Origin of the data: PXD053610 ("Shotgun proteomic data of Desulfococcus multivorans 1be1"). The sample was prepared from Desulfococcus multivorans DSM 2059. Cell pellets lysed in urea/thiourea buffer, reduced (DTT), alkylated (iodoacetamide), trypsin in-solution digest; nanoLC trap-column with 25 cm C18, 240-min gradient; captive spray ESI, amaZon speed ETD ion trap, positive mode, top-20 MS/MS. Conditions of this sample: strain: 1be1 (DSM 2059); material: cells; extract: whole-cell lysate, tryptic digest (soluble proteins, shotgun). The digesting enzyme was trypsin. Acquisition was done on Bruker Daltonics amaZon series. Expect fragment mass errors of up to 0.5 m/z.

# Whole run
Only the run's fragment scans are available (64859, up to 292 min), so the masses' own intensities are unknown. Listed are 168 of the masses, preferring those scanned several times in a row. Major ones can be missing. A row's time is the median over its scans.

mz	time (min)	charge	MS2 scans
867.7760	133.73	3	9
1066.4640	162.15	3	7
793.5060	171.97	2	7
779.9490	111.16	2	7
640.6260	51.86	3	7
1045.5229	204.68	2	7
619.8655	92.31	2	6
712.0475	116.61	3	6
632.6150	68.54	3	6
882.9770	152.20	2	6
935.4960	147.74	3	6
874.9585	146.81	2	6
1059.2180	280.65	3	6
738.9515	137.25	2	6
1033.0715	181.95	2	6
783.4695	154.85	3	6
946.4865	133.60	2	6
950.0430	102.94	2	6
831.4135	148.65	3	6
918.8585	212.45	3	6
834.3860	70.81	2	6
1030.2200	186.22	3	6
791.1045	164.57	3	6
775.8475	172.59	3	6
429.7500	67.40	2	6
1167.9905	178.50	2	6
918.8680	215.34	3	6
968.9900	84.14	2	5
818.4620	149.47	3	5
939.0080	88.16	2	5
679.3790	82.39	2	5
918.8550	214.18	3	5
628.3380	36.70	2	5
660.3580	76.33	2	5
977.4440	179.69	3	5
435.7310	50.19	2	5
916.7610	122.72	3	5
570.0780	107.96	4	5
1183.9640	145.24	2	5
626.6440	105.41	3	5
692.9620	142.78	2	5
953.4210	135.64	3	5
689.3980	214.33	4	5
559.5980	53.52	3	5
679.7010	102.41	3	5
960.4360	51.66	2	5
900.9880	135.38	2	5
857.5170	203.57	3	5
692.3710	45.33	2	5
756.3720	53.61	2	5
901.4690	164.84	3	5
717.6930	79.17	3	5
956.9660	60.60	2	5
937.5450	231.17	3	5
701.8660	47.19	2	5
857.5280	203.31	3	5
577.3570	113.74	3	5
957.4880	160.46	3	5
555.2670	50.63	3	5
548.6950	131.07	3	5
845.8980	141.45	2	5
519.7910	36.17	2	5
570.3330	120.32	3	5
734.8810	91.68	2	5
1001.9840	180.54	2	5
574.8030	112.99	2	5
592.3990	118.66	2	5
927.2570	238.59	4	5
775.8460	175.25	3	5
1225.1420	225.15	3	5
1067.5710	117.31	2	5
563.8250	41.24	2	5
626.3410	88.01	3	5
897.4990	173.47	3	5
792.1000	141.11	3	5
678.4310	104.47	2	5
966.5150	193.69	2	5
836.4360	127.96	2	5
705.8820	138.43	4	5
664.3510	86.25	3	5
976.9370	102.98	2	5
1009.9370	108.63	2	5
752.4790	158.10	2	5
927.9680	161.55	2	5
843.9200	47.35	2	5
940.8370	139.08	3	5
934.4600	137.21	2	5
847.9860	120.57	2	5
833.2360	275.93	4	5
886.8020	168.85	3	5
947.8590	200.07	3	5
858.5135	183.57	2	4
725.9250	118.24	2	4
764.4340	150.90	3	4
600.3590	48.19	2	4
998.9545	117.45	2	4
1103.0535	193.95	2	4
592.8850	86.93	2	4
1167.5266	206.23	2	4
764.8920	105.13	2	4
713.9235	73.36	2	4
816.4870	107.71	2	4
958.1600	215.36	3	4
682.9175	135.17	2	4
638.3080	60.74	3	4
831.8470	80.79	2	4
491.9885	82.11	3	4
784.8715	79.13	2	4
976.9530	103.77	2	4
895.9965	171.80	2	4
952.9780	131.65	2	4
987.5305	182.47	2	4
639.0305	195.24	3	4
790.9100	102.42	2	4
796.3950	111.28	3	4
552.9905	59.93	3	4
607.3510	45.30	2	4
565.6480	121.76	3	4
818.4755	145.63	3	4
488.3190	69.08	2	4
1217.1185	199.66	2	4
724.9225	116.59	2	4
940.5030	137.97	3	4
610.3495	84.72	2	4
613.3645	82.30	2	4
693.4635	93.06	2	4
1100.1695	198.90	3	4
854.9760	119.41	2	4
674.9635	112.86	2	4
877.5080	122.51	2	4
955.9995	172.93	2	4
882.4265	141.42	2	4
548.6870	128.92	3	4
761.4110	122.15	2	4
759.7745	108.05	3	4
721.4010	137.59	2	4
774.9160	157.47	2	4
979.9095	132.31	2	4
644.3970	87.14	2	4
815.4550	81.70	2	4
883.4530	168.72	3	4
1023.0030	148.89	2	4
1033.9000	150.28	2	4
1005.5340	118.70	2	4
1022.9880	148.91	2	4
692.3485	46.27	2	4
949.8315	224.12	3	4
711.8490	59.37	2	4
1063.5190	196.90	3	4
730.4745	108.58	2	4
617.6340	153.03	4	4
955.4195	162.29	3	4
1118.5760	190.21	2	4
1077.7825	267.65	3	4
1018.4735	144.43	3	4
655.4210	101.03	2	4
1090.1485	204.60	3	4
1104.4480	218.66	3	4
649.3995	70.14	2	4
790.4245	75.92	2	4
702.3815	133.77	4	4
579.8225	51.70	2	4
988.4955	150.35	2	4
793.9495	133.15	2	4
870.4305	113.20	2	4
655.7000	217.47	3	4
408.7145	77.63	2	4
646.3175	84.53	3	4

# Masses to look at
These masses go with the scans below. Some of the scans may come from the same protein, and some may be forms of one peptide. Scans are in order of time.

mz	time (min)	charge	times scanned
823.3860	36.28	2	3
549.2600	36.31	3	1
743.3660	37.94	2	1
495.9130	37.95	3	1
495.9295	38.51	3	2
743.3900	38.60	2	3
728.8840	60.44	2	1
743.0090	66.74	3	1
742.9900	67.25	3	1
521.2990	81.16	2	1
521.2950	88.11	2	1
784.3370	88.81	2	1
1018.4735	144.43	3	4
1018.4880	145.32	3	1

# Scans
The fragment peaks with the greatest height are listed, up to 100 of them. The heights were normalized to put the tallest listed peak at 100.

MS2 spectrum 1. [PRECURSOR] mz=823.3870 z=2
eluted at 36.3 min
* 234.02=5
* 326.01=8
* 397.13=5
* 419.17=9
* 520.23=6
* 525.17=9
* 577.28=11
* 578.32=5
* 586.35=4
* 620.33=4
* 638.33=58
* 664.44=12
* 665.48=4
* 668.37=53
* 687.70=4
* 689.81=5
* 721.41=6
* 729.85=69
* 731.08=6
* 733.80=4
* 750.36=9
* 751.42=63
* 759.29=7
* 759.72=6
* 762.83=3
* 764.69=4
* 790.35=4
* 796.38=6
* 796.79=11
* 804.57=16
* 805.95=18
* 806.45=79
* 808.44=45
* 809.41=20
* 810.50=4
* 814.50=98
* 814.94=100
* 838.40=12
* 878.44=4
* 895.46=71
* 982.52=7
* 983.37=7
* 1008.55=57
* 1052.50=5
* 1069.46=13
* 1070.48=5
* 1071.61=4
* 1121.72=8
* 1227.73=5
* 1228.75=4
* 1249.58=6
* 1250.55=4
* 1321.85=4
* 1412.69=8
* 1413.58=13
Identified fragments: 234.02 y2, 419.17 y4, 520.23 y5, 577.28 y6, 664.44 y7, 808.44 y9, 895.46 y10, 1008.55 y11, 1121.72 y12, 1249.58 y14, 729.85 y16++, 326.01 b3, 397.13 b4, 525.17 b6, 638.33 b7, 838.40 b9, 982.52 b11, 1069.46 b12, 1227.73 b14, 1412.69 b16, 750.36 b17++, 790.35 y9-H2O, 620.33 b7-H2O, 1052.50 b12-NH3, 751.42 y8 or b8, 814.50 precursor-H2O++, 578.32 y6 iso1, 665.48 y7 iso1, 809.41 y9 iso1, 1070.48 b12 iso1, 1228.75 b14 iso1, 1250.55 y14 iso1
Rank 1: MGHAGAIISGSSGTGQSK (0.99)
Protein: Succinate--CoA ligase [ADP-forming] subunit alpha (sucD, S7VCH8)

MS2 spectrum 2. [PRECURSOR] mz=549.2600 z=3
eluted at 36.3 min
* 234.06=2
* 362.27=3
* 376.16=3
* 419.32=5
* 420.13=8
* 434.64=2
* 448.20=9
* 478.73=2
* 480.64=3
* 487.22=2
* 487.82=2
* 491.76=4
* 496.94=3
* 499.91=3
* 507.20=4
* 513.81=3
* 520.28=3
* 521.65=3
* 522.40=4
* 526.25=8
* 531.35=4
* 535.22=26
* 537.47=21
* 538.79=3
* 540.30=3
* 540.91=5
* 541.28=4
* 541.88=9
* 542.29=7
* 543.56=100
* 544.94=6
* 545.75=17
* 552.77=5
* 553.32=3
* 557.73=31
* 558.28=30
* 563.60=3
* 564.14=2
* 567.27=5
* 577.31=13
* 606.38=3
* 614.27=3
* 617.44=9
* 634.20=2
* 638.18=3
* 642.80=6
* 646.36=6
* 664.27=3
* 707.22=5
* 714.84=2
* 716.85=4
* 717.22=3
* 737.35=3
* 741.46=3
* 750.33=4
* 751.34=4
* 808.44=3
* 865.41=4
Same neutral mass as scan 1, in a different charge state and at about the same time. Shared peaks include scan 1's b7, y2, y4, y5, y6, y7 and y9.
Identified fragments: 234.06 y2, 362.27 y3, 419.32 y4, 520.28 y5, 577.31 y6, 664.27 y7, 808.44 y9, 638.18 b7, 535.22 b12++, 448.20 y10++ or b10++, 543.56 precursor-H2O+++
Rank 1: MGHAGAIISGSSGTGQSK (0.99)
Protein: Succinate--CoA ligase [ADP-forming] subunit alpha (sucD, S7VCH8)

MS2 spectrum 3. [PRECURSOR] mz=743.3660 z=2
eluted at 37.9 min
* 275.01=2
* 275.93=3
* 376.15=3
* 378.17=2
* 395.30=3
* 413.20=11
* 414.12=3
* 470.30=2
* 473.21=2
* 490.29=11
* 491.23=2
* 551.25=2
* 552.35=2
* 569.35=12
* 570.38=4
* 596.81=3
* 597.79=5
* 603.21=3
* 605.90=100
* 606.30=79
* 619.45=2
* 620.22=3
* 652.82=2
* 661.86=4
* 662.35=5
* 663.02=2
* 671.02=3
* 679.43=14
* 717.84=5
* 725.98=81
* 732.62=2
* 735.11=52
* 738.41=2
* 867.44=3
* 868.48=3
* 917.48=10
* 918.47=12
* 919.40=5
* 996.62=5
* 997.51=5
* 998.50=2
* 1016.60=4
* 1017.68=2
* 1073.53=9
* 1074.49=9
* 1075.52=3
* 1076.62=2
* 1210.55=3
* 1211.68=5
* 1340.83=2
Identified fragments: 376.15 y3, 490.29 y4, 619.45 y5, 917.48 y8, 1016.60 y9, 1073.53 y10, 1210.55 y11, 605.90 y11++, 413.20 b3, 470.30 b4, 569.35 b5, 867.44 b8, 996.62 b9, 1211.68 b11, 395.30 b3-H2O, 551.25 b5-H2O, 552.35 b5-NH3, 414.12 b3 iso1, 491.23 y4 iso1, 570.38 b5 iso1, 1017.68 y9 iso1
Rank 1: FQHGVGQLENTQK (0.99)
Protein: Large ribosomal subunit protein uL29 (rpmC, S7T7Y1)

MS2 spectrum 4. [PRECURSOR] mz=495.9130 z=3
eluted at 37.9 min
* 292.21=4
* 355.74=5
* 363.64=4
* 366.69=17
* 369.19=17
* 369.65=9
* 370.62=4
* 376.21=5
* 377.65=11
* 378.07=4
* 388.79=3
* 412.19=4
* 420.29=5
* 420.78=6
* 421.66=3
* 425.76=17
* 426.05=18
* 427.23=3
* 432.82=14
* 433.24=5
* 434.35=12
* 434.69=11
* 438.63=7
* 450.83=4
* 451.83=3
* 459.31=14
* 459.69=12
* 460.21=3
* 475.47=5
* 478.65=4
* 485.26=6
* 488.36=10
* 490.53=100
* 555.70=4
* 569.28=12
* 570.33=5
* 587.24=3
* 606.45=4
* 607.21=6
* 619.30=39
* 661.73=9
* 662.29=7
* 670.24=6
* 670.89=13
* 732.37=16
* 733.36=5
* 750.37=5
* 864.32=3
Same neutral mass as scan 3, in a different charge state and at about the same time. Shared peaks include that scan's b5, y3 and y5.
Identified fragments: 376.21 y3, 619.30 y5, 732.37 y6, 366.69 y6++, 459.31 y8++, 569.28 b5, 377.65 b7++, 434.35 b8++, 570.33 b5 iso1, 733.36 y6 iso1
Rank 1: FQHGVGQLENTQK (0.99)
Protein: Large ribosomal subunit protein uL29 (rpmC, S7T7Y1)

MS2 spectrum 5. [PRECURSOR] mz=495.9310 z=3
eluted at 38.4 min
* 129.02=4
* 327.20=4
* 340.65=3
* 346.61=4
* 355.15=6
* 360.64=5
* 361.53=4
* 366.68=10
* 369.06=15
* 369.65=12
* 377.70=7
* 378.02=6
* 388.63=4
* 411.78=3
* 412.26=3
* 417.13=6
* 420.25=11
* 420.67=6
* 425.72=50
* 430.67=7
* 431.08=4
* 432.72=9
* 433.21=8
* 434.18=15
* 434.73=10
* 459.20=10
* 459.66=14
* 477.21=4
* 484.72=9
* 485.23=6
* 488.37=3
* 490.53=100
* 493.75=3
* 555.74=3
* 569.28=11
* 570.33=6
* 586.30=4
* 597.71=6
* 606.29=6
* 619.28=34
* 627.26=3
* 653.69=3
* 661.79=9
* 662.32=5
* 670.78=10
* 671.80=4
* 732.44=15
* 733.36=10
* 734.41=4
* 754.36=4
The same precursor as scan 4 and at about the same time. Shared peaks include scan 4's b5, b7++, b8++, y5, y6, y6++ and y8++.
Identified fragments: 619.28 y5, 732.44 y6, 366.68 y6++, 459.66 y8++, 569.28 b5, 754.36 b7, 377.70 b7++, 434.18 b8++, 670.78 b12++, 369.06 b7-H2O++ or b7-NH3++, 570.33 b5 iso1
Rank 1: FQHGVGQLENTQK (0.99)
Protein: Large ribosomal subunit protein uL29 (rpmC, S7T7Y1)

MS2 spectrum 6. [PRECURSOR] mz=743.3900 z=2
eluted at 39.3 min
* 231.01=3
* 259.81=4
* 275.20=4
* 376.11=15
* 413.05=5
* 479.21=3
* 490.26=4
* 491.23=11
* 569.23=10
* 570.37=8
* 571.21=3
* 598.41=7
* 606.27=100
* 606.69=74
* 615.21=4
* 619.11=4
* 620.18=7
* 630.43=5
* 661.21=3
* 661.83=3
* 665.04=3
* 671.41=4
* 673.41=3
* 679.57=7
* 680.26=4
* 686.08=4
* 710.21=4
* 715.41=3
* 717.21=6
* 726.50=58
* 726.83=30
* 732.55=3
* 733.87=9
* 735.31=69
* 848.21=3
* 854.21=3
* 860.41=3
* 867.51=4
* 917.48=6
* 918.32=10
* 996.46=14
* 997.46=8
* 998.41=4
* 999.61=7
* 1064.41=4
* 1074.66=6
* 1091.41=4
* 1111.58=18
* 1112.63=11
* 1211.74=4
Same precursor as scan 3. Shared peaks include that scan's b3, b5, b8, b9, y3, y4, y5 and y8.
Identified fragments: 275.20 y2, 376.11 y3, 490.26 y4, 619.11 y5, 860.41 y7, 917.48 y8, 413.05 b3, 569.23 b5, 867.51 b8, 996.46 b9, 606.69 b11++, 715.41 y6-NH3, 999.61 y9-NH3, 735.31 precursor-NH3++, 997.46 b9 iso1
Rank 1: FQHGVGQLENTQK (0.99)
Protein: Large ribosomal subunit protein uL29 (rpmC, S7T7Y1)

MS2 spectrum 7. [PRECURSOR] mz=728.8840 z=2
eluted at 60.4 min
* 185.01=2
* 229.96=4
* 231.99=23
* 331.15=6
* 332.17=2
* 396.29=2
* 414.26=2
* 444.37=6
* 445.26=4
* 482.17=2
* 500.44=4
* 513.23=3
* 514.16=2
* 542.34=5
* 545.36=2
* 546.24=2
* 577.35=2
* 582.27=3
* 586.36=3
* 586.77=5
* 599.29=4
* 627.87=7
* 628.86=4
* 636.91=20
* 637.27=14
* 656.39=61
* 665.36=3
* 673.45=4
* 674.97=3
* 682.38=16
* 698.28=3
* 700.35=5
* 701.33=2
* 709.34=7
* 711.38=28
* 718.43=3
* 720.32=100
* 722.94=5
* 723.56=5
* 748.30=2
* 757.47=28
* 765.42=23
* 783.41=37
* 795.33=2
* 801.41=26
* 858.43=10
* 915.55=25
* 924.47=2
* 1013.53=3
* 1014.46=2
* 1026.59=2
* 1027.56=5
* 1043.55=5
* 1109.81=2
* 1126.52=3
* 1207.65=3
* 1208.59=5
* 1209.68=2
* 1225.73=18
Identified fragments: 231.99 y2, 331.15 y3, 444.37 y4, 656.39 y6, 757.47 y7, 858.43 y8, 915.55 y9, 1043.55 y10, 586.36 y11++, 636.91 y12++, 185.01 b2, 414.26 b4, 599.29 b6, 700.35 b7, 801.41 b8, 1013.53 b10, 1126.52 b11, 1225.73 b12, 1026.59 y10-NH3, 396.29 b4-H2O, 582.27 b6-NH3, 682.38 b7-H2O, 783.41 b8-H2O, 1207.65 b12-H2O, 1208.59 b12-NH3, 720.32 precursor-H2O++, 701.33 b7 iso1, 1014.46 b10 iso1, 1209.68 b12-NH3 iso1
Rank 1: IATQQGTTPDLVGR (0.99)
Protein: Putative conserved protein UCP025560 (dsmv_0079, S7V564)

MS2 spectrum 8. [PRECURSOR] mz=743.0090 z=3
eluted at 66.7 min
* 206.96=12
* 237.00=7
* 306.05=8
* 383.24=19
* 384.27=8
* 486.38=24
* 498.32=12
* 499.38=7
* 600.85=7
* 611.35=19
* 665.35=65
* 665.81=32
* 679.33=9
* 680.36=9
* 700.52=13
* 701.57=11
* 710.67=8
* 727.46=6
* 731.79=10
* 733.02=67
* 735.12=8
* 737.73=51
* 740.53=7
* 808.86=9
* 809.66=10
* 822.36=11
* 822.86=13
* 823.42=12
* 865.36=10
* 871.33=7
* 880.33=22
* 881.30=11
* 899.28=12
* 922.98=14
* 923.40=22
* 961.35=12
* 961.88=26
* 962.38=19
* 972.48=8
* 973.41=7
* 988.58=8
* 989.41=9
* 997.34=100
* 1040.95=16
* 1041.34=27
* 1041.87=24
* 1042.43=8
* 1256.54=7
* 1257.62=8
Identified fragments: 383.24 y3, 498.32 y4, 611.35 y5, 710.67 y6, 486.38 y8++, 600.85 y11++, 822.86 y15++, 880.33 y16++, 961.88 y17++, 997.34 y18++, 306.05 b3, 899.28 b8, 1256.54 b12, 679.33 b13++, 808.86 b15++, 865.36 b16++, 922.98 b17++, 972.48 b18++, 1041.34 b19++
Rank 1: AYAYDEADKGGDTC[Carbamidomethyl]VIDVHK (0.99)
Protein: FecR protein domain-containing protein (dsmv_3040, S7TK79)

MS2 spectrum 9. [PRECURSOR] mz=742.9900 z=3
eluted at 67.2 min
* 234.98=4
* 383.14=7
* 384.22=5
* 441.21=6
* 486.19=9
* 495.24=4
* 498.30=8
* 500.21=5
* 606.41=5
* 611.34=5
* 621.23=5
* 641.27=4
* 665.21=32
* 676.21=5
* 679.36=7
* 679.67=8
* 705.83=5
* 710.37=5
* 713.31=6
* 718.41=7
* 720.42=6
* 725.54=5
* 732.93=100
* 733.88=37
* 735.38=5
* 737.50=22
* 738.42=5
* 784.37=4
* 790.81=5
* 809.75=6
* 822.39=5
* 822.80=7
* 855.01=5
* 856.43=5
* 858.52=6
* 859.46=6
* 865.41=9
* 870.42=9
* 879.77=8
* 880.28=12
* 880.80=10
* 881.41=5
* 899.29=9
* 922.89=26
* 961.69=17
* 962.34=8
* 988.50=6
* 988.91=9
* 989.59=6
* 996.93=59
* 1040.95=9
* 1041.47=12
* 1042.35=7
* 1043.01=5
Same precursor as scan 8. Shared peaks include that scan's y4, y5, y6, y8++, y15++, y16++, y17++ and y18++.
Identified fragments: 383.14 y3, 498.30 y4, 611.34 y5, 710.37 y6, 870.42 y7, 486.19 y8++, 822.39 y15++, 880.28 y16++, 961.69 y17++, 996.93 y18++, 234.98 b2, 784.37 b7, 899.29 b8, 679.36 b13++, 865.41 b16++, 922.89 b17++, 1040.95 b19++, 665.21 y12++ or y18+++
Rank 1: AYAYDEADKGGDTC[Carbamidomethyl]VIDVHK (0.99)
Protein: FecR protein domain-containing protein (dsmv_3040, S7TK79)

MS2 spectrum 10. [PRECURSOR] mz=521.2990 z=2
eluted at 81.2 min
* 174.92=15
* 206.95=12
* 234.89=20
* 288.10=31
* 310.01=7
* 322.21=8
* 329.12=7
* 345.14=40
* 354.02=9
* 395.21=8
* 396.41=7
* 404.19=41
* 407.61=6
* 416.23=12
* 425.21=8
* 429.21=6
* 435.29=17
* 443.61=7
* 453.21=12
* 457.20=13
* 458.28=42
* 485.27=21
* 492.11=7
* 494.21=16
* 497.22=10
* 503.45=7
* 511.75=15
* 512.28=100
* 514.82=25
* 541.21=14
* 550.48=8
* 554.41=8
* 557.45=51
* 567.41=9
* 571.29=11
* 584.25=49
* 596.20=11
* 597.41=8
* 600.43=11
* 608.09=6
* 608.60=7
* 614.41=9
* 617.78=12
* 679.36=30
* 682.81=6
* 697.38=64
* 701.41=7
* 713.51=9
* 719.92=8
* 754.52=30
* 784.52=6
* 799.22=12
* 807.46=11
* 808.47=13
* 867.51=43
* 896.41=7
Identified fragments: 174.92 y1, 288.10 y2, 345.14 y3, 458.28 y4, 557.45 y5, 713.51 y7, 784.52 y8, 329.12 b4, 485.27 b6, 584.25 b7, 697.38 b8, 754.52 b9, 867.51 b10, 896.41 y9-NH3, 679.36 b8-H2O, 457.20 y9++ or a6, 512.28 precursor-H2O++
Rank 1: GAEAGVVIGIR (0.99)
Protein: FecR protein domain-containing protein (dsmv_3040, S7TK79)

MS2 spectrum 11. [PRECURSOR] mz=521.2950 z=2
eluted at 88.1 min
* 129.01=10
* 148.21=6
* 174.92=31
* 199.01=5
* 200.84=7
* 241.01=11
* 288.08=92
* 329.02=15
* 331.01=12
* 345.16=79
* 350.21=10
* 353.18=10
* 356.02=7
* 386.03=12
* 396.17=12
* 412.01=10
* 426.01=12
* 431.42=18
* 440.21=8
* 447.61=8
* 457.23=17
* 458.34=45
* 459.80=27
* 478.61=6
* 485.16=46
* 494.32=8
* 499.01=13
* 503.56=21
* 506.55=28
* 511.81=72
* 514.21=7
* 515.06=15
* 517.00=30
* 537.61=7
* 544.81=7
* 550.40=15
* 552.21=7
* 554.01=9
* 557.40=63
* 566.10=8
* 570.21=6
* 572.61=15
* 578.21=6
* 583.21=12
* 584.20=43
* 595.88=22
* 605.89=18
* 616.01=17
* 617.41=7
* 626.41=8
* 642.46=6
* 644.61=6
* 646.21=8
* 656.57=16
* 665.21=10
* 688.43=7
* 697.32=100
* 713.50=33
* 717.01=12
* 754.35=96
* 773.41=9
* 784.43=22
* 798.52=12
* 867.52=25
Same precursor as scan 10, but 7 min later. The peaks in common include that scan's b10, y1, y2, y3, y4, y5, y7 and y8.
Identified fragments: 174.92 y1, 288.08 y2, 345.16 y3, 458.34 y4, 557.40 y5, 656.57 y6, 713.50 y7, 784.43 y8, 129.01 b2, 329.02 b4, 386.03 b5, 485.16 b6, 584.20 b7, 697.32 b8, 754.35 b9, 867.52 b10, 440.21 y4-H2O, 566.10 b7-H2O, 457.23 y9++ or a6, 511.81 precursor-H2O++
Rank 1: GAEAGVVIGIR (0.99)
Protein: FecR protein domain-containing protein (dsmv_3040, S7TK79)

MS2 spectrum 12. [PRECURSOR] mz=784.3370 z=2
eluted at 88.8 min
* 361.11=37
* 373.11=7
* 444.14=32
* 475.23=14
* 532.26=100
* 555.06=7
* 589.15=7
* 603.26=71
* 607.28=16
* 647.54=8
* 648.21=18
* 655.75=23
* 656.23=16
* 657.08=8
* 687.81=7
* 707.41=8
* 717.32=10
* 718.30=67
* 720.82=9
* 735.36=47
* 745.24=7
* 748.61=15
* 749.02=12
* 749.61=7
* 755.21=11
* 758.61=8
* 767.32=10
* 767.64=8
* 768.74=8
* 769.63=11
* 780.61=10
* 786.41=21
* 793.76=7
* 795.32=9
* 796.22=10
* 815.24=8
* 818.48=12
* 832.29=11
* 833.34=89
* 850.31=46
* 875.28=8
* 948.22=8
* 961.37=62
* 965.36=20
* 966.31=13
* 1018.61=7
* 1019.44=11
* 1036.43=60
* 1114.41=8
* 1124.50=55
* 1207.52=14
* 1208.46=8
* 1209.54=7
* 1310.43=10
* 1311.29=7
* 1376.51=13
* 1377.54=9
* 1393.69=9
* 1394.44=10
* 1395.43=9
Identified fragments: 361.11 y2, 475.23 y3, 532.26 y4, 603.26 y5, 718.30 y6, 833.34 y7, 961.37 y8, 1124.50 y9, 1310.43 y10, 655.75 y10++, 749.02 y12++, 444.14 b4, 607.28 b5, 735.36 b6, 850.31 b7, 965.36 b8, 1036.43 b9, 1207.52 b11, 815.24 y7-H2O, 589.15 b5-H2O, 717.32 b6-H2O, 832.29 b7-H2O, 948.22 b8-NH3, 1019.44 b9-NH3, 1376.51 b12-NH3, 966.31 b8 iso1, 1208.46 b11 iso1, 1311.29 y10 iso1, 1377.54 b12-NH3 iso1
Rank 1: AGEWYQDDAGNWR (0.99)
Protein: Putative conserved protein UCP025560 (dsmv_0079, S7V564)

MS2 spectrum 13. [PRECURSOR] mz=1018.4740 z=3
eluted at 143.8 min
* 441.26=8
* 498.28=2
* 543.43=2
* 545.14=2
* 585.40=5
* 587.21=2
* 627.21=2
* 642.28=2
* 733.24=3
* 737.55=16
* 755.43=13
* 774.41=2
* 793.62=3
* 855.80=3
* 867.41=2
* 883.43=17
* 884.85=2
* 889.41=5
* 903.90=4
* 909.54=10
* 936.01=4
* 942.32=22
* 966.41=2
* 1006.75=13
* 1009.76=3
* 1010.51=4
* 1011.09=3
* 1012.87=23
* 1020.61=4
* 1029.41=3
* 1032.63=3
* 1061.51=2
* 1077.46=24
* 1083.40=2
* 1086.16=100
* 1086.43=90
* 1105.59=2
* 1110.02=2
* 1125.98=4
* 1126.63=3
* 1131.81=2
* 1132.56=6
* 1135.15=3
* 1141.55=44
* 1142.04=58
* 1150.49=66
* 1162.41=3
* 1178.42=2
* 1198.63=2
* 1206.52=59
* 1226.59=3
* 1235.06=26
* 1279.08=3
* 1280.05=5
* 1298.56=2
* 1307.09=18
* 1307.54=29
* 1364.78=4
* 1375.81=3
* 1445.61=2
Identified fragments: 1032.63 y8, 1226.59 y10, 1086.16 y20++, 1150.49 y21++, 1206.52 y22++, 1235.06 y23++, 1307.54 y25++, 909.54 y26+++, 441.26 b4, 498.28 b5, 642.28 b7, 755.43 b8, 883.43 b9, 737.55 b8-H2O, 1020.61 b11-NH3, 1077.46 y20-NH3++ or y20-H2O++, 1012.87 precursor-H2O+++
Rank 1: DIVLGSGIQPGDTITTGSDGHVQWMTPDR (0.90)
Protein: FecR protein domain-containing protein (dsmv_3040, S7TK79)

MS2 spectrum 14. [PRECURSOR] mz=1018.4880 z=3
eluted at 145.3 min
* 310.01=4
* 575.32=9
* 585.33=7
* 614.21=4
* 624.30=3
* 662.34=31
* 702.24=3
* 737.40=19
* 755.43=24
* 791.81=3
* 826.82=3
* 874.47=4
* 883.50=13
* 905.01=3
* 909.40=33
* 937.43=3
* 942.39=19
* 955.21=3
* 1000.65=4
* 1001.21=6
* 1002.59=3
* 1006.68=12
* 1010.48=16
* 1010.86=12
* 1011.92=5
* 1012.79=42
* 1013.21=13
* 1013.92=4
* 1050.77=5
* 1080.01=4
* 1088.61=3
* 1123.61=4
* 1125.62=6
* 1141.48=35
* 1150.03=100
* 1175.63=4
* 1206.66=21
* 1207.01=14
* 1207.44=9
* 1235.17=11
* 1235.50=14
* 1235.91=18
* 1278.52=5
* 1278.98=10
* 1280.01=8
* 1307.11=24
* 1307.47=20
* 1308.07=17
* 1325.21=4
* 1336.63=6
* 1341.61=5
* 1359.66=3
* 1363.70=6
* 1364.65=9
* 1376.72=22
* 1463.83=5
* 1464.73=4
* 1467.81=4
Same precursor as scan 13, but 2 min later. Recurring here: scan 13's b8, b9, y21++, y22++, y23++, y25++ and y26+++.
Identified fragments: 1341.61 y11, 1150.03 y21++, 1206.66 y22++, 1235.17 y23++, 1278.98 y24++, 1307.11 y25++, 1363.70 y26++, 909.40 y26+++, 585.33 b6, 755.43 b8, 883.50 b9, 1467.81 b15, 624.30 b7-H2O, 737.40 b8-H2O, 1002.59 b21-H2O++, 1325.21 b26-H2O++, 1141.48 y21-H2O++ or y21-NH3++, 1012.79 precursor-H2O+++
Rank 1: DIVLGSGIQPGDTITTGSDGHVQWMTPDR (0.90)
Protein: FecR protein domain-containing protein (dsmv_3040, S7TK79)

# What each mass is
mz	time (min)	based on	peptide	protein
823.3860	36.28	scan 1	MGHAGAIISGSSGTGQSK	sucD
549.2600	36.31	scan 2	MGHAGAIISGSSGTGQSK	sucD
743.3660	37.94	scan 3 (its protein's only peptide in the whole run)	FQHGVGQLENTQK	rpmC (rests on one peptide)
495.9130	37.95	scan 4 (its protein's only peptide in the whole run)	FQHGVGQLENTQK	rpmC (rests on one peptide)
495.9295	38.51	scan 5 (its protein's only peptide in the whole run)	FQHGVGQLENTQK	rpmC (rests on one peptide)
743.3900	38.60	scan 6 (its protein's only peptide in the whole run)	FQHGVGQLENTQK	rpmC (rests on one peptide)
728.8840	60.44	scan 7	IATQQGTTPDLVGR	Putative conserved protein UCP025560 (S7V564)
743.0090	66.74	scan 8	AYAYDEADKGGDTC[Carbamidomethyl]VIDVHK	FecR protein domain-containing protein (S7TK79)
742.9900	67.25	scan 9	AYAYDEADKGGDTC[Carbamidomethyl]VIDVHK	FecR protein domain-containing protein (S7TK79)
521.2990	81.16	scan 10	GAEAGVVIGIR	FecR protein domain-containing protein (S7TK79)
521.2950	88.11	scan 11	GAEAGVVIGIR	FecR protein domain-containing protein (S7TK79)
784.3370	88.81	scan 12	AGEWYQDDAGNWR	Putative conserved protein UCP025560 (S7V564)
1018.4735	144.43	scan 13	DIVLGSGIQPGDTITTGSDGHVQWMTPDR	FecR protein domain-containing protein (S7TK79)
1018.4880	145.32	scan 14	DIVLGSGIQPGDTITTGSDGHVQWMTPDR	FecR protein domain-containing protein (S7TK79)

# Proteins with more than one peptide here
- Scans 7 and 12: 2 peptides of Putative conserved protein UCP025560 (dsmv_0079, S7V564). These scans cover residues 83-96 and 108-120 of its 122 residues.
- Scans 8, 9, 10, 11, 13 and 14: 3 peptides of FecR protein domain-containing protein (dsmv_3040, S7TK79). These scans cover residues 48-58, 72-100 and 115-134 of its 298 residues.